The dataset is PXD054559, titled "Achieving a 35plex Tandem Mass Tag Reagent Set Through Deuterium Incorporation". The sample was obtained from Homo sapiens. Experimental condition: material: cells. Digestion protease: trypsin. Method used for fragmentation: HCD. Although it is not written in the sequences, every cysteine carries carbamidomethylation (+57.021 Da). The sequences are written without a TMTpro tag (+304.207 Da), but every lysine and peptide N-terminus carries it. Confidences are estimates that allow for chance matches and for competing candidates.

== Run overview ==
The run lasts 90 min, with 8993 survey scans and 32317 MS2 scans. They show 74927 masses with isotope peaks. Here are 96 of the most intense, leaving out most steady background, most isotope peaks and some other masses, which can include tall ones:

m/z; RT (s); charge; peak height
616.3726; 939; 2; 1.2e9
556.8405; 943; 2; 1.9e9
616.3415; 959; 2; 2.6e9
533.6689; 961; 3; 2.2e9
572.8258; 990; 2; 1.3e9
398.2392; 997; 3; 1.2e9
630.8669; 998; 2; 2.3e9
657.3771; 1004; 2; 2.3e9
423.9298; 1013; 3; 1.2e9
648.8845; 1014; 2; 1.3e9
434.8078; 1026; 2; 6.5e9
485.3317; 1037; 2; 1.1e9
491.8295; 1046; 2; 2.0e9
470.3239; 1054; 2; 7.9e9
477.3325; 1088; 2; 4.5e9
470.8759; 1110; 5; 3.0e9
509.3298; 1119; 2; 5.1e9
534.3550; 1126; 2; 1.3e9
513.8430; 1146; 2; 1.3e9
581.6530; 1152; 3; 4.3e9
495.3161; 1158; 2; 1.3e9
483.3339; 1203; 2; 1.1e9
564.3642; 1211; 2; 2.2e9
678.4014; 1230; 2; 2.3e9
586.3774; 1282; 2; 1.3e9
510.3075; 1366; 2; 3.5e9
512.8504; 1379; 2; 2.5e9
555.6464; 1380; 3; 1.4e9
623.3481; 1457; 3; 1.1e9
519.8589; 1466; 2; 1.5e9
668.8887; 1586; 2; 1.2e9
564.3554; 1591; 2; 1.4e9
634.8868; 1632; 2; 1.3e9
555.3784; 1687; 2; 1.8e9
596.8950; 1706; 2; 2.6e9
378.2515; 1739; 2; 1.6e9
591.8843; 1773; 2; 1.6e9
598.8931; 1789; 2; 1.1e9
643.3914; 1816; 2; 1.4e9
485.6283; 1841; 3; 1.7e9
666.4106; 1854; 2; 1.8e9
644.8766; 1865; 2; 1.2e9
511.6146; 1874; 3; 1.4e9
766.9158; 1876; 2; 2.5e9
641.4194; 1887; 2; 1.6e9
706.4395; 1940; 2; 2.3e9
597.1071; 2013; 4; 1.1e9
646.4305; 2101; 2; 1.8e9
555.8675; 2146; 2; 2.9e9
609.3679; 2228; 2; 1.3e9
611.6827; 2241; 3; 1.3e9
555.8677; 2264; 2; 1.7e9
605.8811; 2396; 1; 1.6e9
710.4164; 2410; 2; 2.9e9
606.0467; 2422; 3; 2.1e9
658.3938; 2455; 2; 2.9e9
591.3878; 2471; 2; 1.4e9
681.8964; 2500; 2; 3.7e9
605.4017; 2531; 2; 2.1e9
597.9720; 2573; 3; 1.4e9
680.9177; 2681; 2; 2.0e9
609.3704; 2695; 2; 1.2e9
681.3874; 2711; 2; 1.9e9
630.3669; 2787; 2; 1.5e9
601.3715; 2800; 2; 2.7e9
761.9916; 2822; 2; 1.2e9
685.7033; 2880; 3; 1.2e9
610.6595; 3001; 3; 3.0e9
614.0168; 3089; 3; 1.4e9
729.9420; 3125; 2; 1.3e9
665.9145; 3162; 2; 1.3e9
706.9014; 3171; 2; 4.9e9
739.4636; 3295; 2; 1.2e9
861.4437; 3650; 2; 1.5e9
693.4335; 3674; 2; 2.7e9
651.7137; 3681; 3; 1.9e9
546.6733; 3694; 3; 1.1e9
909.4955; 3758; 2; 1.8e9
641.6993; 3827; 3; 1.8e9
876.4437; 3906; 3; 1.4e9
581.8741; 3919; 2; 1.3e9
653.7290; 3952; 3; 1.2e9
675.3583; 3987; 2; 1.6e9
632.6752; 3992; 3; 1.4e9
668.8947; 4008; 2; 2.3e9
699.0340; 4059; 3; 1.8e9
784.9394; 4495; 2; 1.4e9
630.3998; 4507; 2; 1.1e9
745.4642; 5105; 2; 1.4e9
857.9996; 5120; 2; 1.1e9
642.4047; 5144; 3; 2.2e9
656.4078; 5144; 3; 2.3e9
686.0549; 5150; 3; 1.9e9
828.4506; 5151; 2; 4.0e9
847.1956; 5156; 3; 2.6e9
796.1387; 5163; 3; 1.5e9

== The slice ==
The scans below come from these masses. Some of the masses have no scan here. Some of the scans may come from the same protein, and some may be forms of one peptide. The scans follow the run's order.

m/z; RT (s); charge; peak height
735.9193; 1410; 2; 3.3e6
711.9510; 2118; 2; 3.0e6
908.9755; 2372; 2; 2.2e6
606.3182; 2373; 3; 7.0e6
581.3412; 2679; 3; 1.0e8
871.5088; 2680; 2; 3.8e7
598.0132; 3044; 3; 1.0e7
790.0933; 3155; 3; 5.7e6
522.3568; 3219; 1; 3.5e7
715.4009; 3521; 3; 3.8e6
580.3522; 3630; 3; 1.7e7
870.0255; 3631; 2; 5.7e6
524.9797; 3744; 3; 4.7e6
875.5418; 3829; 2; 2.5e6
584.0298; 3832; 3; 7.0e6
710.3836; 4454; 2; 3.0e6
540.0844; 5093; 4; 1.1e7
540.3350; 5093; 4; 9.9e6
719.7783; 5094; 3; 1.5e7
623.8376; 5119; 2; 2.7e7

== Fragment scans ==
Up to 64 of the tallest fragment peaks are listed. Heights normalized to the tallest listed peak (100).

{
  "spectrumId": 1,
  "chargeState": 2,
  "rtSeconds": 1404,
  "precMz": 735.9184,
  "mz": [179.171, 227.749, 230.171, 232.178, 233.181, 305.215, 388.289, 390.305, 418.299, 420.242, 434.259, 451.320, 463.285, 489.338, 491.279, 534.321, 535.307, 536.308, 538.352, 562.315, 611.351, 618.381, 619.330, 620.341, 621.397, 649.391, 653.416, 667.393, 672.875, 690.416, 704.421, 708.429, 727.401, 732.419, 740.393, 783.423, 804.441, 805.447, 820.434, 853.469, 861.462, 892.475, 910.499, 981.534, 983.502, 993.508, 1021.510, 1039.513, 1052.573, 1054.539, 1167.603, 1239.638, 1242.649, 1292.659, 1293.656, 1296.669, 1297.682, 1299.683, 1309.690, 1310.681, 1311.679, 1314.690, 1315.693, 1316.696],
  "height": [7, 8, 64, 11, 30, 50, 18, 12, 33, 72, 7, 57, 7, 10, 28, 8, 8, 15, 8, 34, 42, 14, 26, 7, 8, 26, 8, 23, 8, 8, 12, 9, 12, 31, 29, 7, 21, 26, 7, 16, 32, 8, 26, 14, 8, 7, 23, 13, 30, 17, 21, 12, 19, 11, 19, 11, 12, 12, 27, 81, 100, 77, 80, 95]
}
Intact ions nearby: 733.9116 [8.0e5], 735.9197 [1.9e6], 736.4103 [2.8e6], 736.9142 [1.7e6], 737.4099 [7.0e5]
Candidate peptides:
1. LAEADSEK (fairly confident, 90%)
Ion assignments: y1 at 451.320 | y3 at 667.393 | y5 at 853.469 | b1 at 418.299 | b2 at 489.338 | b3 at 618.381 | b5 at 804.441 | y3-H2O at 649.391 | a1 at 390.305 | prec-NH3(2+) at 727.401 | whole tag at 305.215

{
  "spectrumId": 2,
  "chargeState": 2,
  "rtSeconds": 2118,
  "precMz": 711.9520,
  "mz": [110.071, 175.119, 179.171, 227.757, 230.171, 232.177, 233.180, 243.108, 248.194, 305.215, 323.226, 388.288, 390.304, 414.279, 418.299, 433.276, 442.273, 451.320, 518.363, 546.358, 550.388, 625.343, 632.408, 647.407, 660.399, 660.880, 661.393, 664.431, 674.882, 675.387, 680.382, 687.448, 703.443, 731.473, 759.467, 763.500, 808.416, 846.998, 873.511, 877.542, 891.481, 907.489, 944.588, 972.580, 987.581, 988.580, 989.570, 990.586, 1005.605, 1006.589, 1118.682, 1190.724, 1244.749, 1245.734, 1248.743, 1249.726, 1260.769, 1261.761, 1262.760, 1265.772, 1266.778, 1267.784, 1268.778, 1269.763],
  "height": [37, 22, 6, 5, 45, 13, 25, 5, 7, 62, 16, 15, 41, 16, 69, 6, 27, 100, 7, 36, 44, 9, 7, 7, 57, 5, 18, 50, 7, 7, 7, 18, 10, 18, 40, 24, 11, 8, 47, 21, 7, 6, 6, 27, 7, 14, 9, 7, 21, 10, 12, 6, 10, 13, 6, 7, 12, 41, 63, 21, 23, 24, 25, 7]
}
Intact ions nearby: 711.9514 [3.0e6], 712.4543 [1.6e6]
Candidate peptides:
1. IQNVNVK (confident, 99%)
Ion assignments: y1 at 451.320 | y2 at 550.388 | y3 at 664.431 | y4 at 763.500 | y5 at 877.542 | y6 at 1005.605 | b1 at 418.299 | b2 at 546.358 | b3 at 660.399 | b4 at 759.467 | b5 at 873.511 | b6 at 972.580 | y3-NH3 at 647.407 | y6-NH3 at 988.580 | a1 at 390.304 | a2 at 518.363 | a3 at 632.408 | a4 at 731.473 | a6 at 944.588 | prec-NH3(2+) at 703.443 | internal-QN at 243.108 | whole tag at 305.215

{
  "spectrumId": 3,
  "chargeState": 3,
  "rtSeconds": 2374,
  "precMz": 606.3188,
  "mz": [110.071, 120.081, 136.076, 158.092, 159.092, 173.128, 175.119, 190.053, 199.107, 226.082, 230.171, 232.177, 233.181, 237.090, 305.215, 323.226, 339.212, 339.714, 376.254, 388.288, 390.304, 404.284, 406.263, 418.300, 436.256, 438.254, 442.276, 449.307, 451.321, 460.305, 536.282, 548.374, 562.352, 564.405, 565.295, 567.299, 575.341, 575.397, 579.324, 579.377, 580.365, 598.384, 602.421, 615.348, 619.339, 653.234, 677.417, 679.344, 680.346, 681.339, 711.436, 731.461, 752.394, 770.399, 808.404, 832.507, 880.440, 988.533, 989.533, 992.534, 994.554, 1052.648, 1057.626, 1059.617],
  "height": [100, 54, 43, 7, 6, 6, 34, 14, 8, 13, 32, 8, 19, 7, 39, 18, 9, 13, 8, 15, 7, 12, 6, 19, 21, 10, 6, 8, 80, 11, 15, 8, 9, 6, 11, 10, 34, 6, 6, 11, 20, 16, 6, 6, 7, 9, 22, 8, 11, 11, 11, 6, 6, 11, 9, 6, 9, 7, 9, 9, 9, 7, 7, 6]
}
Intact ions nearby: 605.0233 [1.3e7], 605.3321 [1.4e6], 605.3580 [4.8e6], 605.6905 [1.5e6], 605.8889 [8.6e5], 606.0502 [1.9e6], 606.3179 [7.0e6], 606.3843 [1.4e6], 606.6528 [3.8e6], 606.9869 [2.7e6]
Candidate peptides:
1. MENQAFDPEK (confident, 98%)
Ion assignments: y1 at 451.321 | y2 at 580.365 | y3 at 677.417 | y3(2+) at 339.212 | b1 at 436.256 | b2 at 565.295 | b3 at 679.344 | y2-H2O at 562.352 | y6-H2O at 992.534 | F immonium at 120.081 | whole tag at 305.215

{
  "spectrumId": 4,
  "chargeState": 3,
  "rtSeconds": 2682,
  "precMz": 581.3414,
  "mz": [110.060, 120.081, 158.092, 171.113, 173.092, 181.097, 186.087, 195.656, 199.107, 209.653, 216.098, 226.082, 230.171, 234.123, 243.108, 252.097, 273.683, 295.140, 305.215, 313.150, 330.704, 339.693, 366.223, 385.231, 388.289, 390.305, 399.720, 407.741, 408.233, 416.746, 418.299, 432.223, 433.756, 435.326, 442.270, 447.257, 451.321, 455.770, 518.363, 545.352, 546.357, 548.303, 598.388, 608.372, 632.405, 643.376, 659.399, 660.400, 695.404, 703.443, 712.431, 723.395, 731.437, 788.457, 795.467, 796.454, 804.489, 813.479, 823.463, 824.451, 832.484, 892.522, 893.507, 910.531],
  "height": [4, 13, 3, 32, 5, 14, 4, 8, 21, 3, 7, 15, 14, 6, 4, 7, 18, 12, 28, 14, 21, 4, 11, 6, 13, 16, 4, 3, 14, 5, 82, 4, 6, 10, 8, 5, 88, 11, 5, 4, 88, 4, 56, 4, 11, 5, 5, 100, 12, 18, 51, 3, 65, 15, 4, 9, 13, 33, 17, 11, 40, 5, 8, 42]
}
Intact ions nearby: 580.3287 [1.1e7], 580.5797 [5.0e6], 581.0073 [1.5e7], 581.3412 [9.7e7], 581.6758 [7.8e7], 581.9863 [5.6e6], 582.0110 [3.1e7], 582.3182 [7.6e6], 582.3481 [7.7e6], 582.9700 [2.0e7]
Candidate peptides:
1. LQNATPTNFK (confident, 99%)
Ion assignments: y1 at 451.321 | y2 at 598.388 | y3 at 712.431 | y4 at 813.479 | y5 at 910.531 | y5(2+) at 455.770 | b1 at 418.299 | b2 at 546.357 | b3 at 660.400 | b4 at 731.437 | b5 at 832.484 | y3-NH3 at 695.404 | y4-H2O at 795.467 | y4-NH3 at 796.454 | y5-H2O at 892.522 | y5-NH3 at 893.507 | y5-NH3(2+) at 447.257 | b3-NH3 at 643.376 | a1 at 390.305 | a2 at 518.363 | a3 at 632.405 | a4 at 703.443 | a5 at 804.489 | internal-NA-CO at 158.092 | internal-TP-CO at 171.113 | internal-AT at 173.092 | internal-TP-H2O at 181.097 | internal-NA at 186.087 | internal-TP at 199.107 | internal-TN at 216.098 | internal-QN at 243.108 | internal-PTN-H2O at 295.140 | internal-PTN at 313.150 | F immonium at 120.081 | whole tag at 305.215

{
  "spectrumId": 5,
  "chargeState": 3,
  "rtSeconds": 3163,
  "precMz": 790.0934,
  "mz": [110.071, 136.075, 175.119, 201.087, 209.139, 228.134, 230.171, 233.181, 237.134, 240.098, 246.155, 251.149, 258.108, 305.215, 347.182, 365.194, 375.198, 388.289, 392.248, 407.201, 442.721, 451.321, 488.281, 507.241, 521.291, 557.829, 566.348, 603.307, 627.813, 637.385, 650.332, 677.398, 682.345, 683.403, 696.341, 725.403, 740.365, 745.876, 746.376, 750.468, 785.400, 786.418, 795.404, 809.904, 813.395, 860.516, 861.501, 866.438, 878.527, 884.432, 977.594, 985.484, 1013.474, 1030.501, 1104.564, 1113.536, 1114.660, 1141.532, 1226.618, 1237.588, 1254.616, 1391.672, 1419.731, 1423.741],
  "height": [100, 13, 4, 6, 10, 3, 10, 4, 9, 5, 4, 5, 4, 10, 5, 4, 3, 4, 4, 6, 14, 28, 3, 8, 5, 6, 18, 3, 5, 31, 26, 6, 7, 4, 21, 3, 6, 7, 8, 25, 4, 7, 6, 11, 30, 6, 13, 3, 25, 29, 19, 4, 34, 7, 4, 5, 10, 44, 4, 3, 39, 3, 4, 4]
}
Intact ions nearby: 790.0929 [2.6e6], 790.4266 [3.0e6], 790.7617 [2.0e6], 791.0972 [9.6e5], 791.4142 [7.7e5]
Candidate peptides:
1. SEEYAEQLHVQLADK (confident, 99%)
Ion assignments: y1 at 451.321 | y2 at 566.348 | y3 at 637.385 | y4 at 750.468 | y5 at 878.527 | y6 at 977.594 | y7 at 1114.660 | y7(2+) at 557.829 | b1 at 392.248 | b2 at 521.291 | b3 at 650.332 | b4 at 813.395 | b5 at 884.432 | b6 at 1013.474 | b7 at 1141.532 | b8 at 1254.616 | b9 at 1391.672 | b9(2+) at 696.341 | b10(2+) at 745.876 | b11(2+) at 809.904 | y5-H2O at 860.516 | y5-NH3 at 861.501 | b8-NH3 at 1237.588 | a4 at 785.400 | a6 at 985.484 | a7 at 1113.536 | a8 at 1226.618 | internal-AE at 201.087 | internal-HV-CO at 209.139 | internal-VQ at 228.134 | internal-HV at 237.134 | internal-EQ-H2O at 240.098 | internal-LH at 251.149 | internal-EQ at 258.108 | internal-HVQ at 365.194 | H immonium at 110.071 | Y immonium at 136.075 | whole tag at 305.215 | b10(2+) iso1 at 746.376

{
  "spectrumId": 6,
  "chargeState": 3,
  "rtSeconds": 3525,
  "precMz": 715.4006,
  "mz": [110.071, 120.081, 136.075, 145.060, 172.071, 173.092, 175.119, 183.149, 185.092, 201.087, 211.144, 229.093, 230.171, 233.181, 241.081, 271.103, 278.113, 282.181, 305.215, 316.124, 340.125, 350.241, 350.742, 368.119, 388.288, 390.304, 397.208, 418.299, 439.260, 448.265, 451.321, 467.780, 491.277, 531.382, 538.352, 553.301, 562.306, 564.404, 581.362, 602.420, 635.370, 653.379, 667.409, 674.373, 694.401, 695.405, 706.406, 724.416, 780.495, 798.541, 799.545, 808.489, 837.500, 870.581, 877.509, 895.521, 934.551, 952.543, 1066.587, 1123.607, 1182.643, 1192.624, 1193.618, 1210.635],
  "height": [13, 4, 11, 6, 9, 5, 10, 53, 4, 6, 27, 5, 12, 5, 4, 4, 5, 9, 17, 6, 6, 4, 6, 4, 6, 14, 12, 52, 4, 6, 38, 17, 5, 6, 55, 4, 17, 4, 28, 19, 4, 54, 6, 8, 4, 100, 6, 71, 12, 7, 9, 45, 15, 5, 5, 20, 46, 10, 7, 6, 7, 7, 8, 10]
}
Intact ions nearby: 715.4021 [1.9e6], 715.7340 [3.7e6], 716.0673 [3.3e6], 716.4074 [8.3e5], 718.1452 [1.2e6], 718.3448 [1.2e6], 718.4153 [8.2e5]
Candidate peptides:
1. IYNISGNGSPLADSK (confident, 99%)
Ion assignments: y1 at 451.321 | y2 at 538.352 | y3 at 653.379 | y4 at 724.416 | y5 at 837.500 | y6 at 934.551 | y6(2+) at 467.780 | b1 at 418.299 | b2 at 581.362 | b3 at 695.405 | b4 at 808.489 | b5 at 895.521 | b6 at 952.543 | b7 at 1066.587 | b8 at 1123.607 | b9 at 1210.635 | y3-H2O at 635.370 | y4-H2O at 706.406 | b5-H2O at 877.509 | b9-H2O at 1192.624 | b9-NH3 at 1193.618 | a1 at 390.304 | a3 at 667.409 | a4 at 780.495 | a9 at 1182.643 | internal-SG at 145.060 | internal-GN at 172.071 | internal-PL-CO at 183.149 | internal-SP at 185.092 | internal-PL at 211.144 | internal-GNG at 229.093 | internal-YN at 278.113 | internal-PLA at 282.181 | internal-SGNG at 316.124 | internal-PLAD at 397.208 | Y immonium at 136.075 | whole tag at 305.215

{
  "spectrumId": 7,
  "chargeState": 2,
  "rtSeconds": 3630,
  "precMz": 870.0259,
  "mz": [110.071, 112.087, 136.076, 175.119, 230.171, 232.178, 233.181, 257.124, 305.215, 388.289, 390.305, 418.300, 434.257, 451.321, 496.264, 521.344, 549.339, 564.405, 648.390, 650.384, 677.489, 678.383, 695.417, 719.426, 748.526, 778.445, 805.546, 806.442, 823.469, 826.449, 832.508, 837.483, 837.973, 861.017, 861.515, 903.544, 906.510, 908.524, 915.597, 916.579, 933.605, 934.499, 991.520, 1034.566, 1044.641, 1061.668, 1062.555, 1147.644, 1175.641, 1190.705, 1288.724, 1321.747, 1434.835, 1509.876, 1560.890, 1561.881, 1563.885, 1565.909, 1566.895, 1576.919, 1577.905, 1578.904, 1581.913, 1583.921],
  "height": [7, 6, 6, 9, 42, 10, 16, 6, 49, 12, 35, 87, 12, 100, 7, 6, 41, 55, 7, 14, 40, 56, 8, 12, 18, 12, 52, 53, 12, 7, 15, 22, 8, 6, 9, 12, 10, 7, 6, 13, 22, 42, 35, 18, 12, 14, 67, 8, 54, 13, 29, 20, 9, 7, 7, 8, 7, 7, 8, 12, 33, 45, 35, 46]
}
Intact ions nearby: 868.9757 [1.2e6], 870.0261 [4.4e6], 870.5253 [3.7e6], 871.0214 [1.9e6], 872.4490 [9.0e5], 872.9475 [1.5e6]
Candidate peptides:
1. LMEQQGALLK (confident, 99%)
Ion assignments: y1 at 451.321 | y2 at 564.405 | y3 at 677.489 | y4 at 748.526 | y5 at 805.546 | y6 at 933.605 | y7 at 1061.668 | y8 at 1190.705 | y9 at 1321.747 | b1 at 418.300 | b2 at 549.339 | b3 at 678.383 | b4 at 806.442 | b5 at 934.499 | b6 at 991.520 | b7 at 1062.555 | b8 at 1175.641 | b9 at 1288.724 | y6-NH3 at 916.579 | y7-NH3 at 1044.641 | a1 at 390.305 | a2 at 521.344 | a3 at 650.384 | a4 at 778.445 | a5 at 906.510 | a7 at 1034.566 | a8 at 1147.644 | prec-H2O(2+) at 861.017 | prec-NH3(2+) at 861.515 | internal-QQ at 257.124 | whole tag at 305.215

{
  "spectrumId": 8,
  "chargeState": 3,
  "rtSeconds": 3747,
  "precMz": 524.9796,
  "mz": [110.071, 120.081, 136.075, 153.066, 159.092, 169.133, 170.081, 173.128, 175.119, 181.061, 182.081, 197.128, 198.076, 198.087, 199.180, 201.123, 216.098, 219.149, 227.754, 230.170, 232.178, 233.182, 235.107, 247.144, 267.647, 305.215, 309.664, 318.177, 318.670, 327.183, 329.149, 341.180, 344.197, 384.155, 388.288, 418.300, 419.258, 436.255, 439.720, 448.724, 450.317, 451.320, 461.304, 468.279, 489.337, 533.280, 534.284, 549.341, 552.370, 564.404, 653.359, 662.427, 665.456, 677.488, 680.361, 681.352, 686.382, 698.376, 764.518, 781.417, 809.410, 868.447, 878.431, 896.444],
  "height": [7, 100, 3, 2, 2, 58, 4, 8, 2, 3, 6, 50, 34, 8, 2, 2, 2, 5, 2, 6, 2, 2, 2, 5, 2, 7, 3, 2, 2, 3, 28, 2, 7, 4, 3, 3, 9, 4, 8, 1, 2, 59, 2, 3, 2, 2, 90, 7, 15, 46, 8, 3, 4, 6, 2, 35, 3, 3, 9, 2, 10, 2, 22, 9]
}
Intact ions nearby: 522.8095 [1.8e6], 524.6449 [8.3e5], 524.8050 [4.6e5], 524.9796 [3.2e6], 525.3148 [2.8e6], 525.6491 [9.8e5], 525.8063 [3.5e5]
Candidate peptides:
1. NDFQSLLK (confident, 99%)
Ion assignments: y1 at 451.320 | y2 at 564.404 | y3 at 677.488 | y4 at 764.518 | b1 at 419.258 | b2 at 534.284 | b3 at 681.352 | b4 at 809.410 | b5 at 896.444 | b5-H2O at 878.431 | a3 at 653.359 | a4 at 781.417 | a5 at 868.447 | internal-SL-CO at 173.128 | internal-QS-H2O at 198.087 | internal-SL at 201.123 | internal-QS at 216.098 | F immonium at 120.081 | whole tag at 305.215

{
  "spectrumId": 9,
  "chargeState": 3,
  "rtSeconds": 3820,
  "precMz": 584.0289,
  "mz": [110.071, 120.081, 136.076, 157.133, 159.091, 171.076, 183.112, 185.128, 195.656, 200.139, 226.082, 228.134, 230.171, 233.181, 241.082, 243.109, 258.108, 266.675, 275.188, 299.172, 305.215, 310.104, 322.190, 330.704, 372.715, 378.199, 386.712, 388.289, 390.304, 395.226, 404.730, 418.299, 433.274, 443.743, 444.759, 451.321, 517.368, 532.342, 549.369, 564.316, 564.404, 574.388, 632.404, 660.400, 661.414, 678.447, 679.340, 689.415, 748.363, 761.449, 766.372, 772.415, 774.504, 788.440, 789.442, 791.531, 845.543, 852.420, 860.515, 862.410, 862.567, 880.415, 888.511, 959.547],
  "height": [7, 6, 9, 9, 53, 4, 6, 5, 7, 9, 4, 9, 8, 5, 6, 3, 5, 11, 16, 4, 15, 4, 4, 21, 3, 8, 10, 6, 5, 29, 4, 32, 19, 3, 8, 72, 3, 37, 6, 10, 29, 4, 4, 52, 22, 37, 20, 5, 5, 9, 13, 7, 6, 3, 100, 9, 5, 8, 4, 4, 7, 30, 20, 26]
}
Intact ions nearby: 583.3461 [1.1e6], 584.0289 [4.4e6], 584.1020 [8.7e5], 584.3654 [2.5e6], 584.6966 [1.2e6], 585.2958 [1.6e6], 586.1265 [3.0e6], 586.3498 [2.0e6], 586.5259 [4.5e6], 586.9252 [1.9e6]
Candidate peptides:
1. LNQEVALNLK (confident, 99%)
Ion assignments: y1 at 451.321 | y2 at 564.404 | y3 at 678.447 | y4 at 791.531 | y5 at 862.567 | b1 at 418.299 | b2 at 532.342 | b3 at 660.400 | b4 at 789.442 | b5 at 888.511 | b6 at 959.547 | y3-NH3 at 661.414 | y4-NH3 at 774.504 | y5-NH3 at 845.543 | b4-NH3 at 772.415 | a1 at 390.304 | a3 at 632.404 | a4 at 761.449 | a5 at 860.515 | internal-AL-CO at 157.133 | internal-AL at 185.128 | internal-LN-CO at 200.139 | internal-LN at 228.134 | internal-NQ at 243.109 | internal-QE at 258.108 | internal-ALN at 299.172 | whole tag at 305.215

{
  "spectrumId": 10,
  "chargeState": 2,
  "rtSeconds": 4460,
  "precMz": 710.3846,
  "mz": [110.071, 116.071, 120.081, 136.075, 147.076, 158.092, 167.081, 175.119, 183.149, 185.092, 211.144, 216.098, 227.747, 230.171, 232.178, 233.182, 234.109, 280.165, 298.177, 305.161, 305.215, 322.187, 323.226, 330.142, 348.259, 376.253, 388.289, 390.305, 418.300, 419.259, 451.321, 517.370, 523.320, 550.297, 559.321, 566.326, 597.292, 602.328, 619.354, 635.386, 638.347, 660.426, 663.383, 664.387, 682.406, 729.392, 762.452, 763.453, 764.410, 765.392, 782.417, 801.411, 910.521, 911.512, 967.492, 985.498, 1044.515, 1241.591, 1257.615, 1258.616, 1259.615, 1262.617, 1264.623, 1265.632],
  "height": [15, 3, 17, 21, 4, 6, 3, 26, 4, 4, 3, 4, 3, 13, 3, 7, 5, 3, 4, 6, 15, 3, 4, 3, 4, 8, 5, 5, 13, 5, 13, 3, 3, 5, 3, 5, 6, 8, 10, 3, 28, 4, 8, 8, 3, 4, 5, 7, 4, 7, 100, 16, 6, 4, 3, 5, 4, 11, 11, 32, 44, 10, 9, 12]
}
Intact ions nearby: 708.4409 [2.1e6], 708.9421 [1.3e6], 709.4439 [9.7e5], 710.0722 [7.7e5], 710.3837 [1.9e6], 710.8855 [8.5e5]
Candidate peptides:
1. AFDYPSLFR (confident, 99%)
Ion assignments: y1 at 175.119 | y2 at 322.187 | y5 at 619.354 | y6 at 782.417 | y8 at 1044.515 | b1 at 376.253 | b2 at 523.320 | b3 at 638.347 | b4 at 801.411 | b6 at 985.498 | y1-NH3 at 158.092 | y2-NH3 at 305.161 | y5-NH3 at 602.328 | y6-H2O at 764.410 | y6-NH3 at 765.392 | b6-H2O at 967.492 | a1 at 348.259 | internal-PS-H2O at 167.081 | internal-PS at 185.092 | internal-PSL-H2O at 280.165 | internal-PSL at 298.177 | F immonium at 120.081 | Y immonium at 136.075 | whole tag at 305.215

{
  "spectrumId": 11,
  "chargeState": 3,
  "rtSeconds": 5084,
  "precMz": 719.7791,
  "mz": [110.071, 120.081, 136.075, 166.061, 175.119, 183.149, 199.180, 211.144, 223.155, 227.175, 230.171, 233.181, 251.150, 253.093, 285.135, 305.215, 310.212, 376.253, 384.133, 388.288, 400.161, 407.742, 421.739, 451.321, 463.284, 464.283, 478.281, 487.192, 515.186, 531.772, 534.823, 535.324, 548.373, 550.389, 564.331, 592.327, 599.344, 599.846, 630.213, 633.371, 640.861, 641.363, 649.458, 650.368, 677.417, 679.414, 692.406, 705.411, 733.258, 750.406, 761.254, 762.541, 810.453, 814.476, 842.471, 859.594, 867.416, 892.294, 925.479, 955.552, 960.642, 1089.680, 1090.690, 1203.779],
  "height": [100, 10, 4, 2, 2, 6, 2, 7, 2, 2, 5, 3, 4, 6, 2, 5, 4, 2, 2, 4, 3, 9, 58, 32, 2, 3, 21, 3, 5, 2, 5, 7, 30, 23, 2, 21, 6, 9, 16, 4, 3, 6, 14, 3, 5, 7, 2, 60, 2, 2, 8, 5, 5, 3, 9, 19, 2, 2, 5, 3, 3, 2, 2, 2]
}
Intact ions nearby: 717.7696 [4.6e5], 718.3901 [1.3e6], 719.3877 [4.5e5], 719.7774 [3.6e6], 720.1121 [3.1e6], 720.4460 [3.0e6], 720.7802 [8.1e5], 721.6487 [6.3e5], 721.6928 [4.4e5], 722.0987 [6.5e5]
Candidate peptides:
1. ASELHLLETPLVVK (confident, 99%)
Ion assignments: y1 at 451.321 | y2 at 550.389 | y3 at 649.458 | y4 at 762.541 | y5 at 859.594 | y6 at 960.642 | y7 at 1089.680 | b1 at 376.253 | b2 at 463.284 | b3 at 592.327 | b4 at 705.411 | b5 at 842.471 | b5(2+) at 421.739 | b6 at 955.552 | b6(2+) at 478.281 | b7(2+) at 534.823 | b8(2+) at 599.344 | b9-H2O(2+) at 640.861 | a3 at 564.331 | a4 at 677.417 | a5 at 814.476 | internal-PL-CO at 183.149 | internal-LL-CO at 199.180 | internal-PL at 211.144 | internal-LH-CO at 223.155 | internal-LL at 227.175 | internal-LH at 251.150 | internal-PLV at 310.212 | H immonium at 110.071 | whole tag at 305.215 | b8(2+) iso1 at 599.846

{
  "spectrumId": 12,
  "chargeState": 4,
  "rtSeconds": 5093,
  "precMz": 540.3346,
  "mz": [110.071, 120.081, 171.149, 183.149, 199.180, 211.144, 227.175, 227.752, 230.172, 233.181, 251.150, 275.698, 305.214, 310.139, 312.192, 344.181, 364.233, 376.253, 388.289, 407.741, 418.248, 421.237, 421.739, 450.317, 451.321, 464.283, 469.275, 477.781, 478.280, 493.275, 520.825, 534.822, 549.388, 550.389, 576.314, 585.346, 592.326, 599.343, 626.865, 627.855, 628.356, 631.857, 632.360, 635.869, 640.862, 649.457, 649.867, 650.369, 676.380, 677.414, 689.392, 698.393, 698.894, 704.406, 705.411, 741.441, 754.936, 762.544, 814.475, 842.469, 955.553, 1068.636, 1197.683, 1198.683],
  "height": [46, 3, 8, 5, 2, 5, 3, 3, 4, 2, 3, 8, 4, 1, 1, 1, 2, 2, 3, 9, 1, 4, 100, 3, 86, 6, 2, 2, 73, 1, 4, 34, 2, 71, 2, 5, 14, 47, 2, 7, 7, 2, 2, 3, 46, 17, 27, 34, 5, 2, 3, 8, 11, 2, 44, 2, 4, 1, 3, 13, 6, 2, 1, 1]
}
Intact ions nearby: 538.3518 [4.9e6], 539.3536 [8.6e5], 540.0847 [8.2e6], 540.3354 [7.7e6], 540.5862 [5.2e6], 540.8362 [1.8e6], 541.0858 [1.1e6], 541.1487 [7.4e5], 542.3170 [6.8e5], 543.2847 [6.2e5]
Candidate peptides:
1. ASELHLLETPLVVK via the M+1 peak (confident, 99%)
Ion assignments: y1 at 451.321 | y2 at 550.389 | y2(2+) at 275.698 | y3 at 649.457 | y4 at 762.544 | b1 at 376.253 | b3 at 592.326 | b4 at 705.411 | b5 at 842.469 | b5(2+) at 421.739 | b6 at 955.553 | b6(2+) at 478.280 | b7 at 1068.636 | b7(2+) at 534.822 | b8 at 1197.683 | b8(2+) at 599.343 | b9(2+) at 649.867 | b10(2+) at 698.393 | b11(2+) at 754.936 | b6-H2O(2+) at 469.275 | b9-H2O(2+) at 640.862 | b10-H2O(2+) at 689.392 | a4 at 677.414 | a5 at 814.475 | internal-PL-CO at 183.149 | internal-LL-CO at 199.180 | internal-PL at 211.144 | internal-LL at 227.175 | internal-LH at 251.150 | internal-TPL at 312.192 | internal-LET at 344.181 | internal-LHL at 364.233 | internal-ELHL at 493.275 | H immonium at 110.071 | whole tag at 305.214 | b9(2+) iso1 at 650.369 | b10(2+) iso1 at 698.894 | b8 iso1 at 1198.683

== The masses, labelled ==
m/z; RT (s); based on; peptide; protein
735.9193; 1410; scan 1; LAEADSEK; ODF2
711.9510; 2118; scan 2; IQNVNVK; AHCTF1
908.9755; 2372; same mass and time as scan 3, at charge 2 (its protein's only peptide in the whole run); MENQAFDPEK; TRAM2 (rests on one peptide)
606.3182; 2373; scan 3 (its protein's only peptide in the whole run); MENQAFDPEK; TRAM2 (rests on one peptide)
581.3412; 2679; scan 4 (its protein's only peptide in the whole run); LQNATPTNFK; TEX10 (rests on one peptide)
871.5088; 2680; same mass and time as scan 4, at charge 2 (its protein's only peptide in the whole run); LQNATPTNFK; TEX10 (rests on one peptide)
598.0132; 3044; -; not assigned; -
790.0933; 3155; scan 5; SEEYAEQLHVQLADK; ODF2
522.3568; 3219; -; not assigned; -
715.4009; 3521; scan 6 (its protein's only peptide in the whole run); IYNISGNGSPLADSK; CDCA8 (rests on one peptide)
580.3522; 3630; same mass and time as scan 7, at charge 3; LMEQQGALLK; ODF2
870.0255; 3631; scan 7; LMEQQGALLK; ODF2
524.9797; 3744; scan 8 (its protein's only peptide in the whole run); NDFQSLLK; BACH1 (rests on one peptide)
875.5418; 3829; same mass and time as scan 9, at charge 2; LNQEVALNLK; AHCTF1
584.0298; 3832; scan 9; LNQEVALNLK; AHCTF1
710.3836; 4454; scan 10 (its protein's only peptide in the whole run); AFDYPSLFR; ZNF627 (rests on one peptide)
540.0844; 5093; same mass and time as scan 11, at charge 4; ASELHLLETPLVVK; AHCTF1
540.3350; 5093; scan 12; ASELHLLETPLVVK via the M+1 peak; AHCTF1
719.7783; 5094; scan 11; ASELHLLETPLVVK; AHCTF1
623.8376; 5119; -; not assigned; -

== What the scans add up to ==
- Scans 1, 5 and 7: 3 peptides of Outer dense fiber protein 2 (ODF2, Q5BJF6). These scans cover residues 286-295, 297-304 and 416-430 of its 829 residues.
- Scans 2, 9, 11 and 12: 3 peptides of Protein ELYS (AHCTF1, Q8WYP5). These scans cover residues 1167-1180, 1478-1487 and 1746-1752 of its 2266 residues.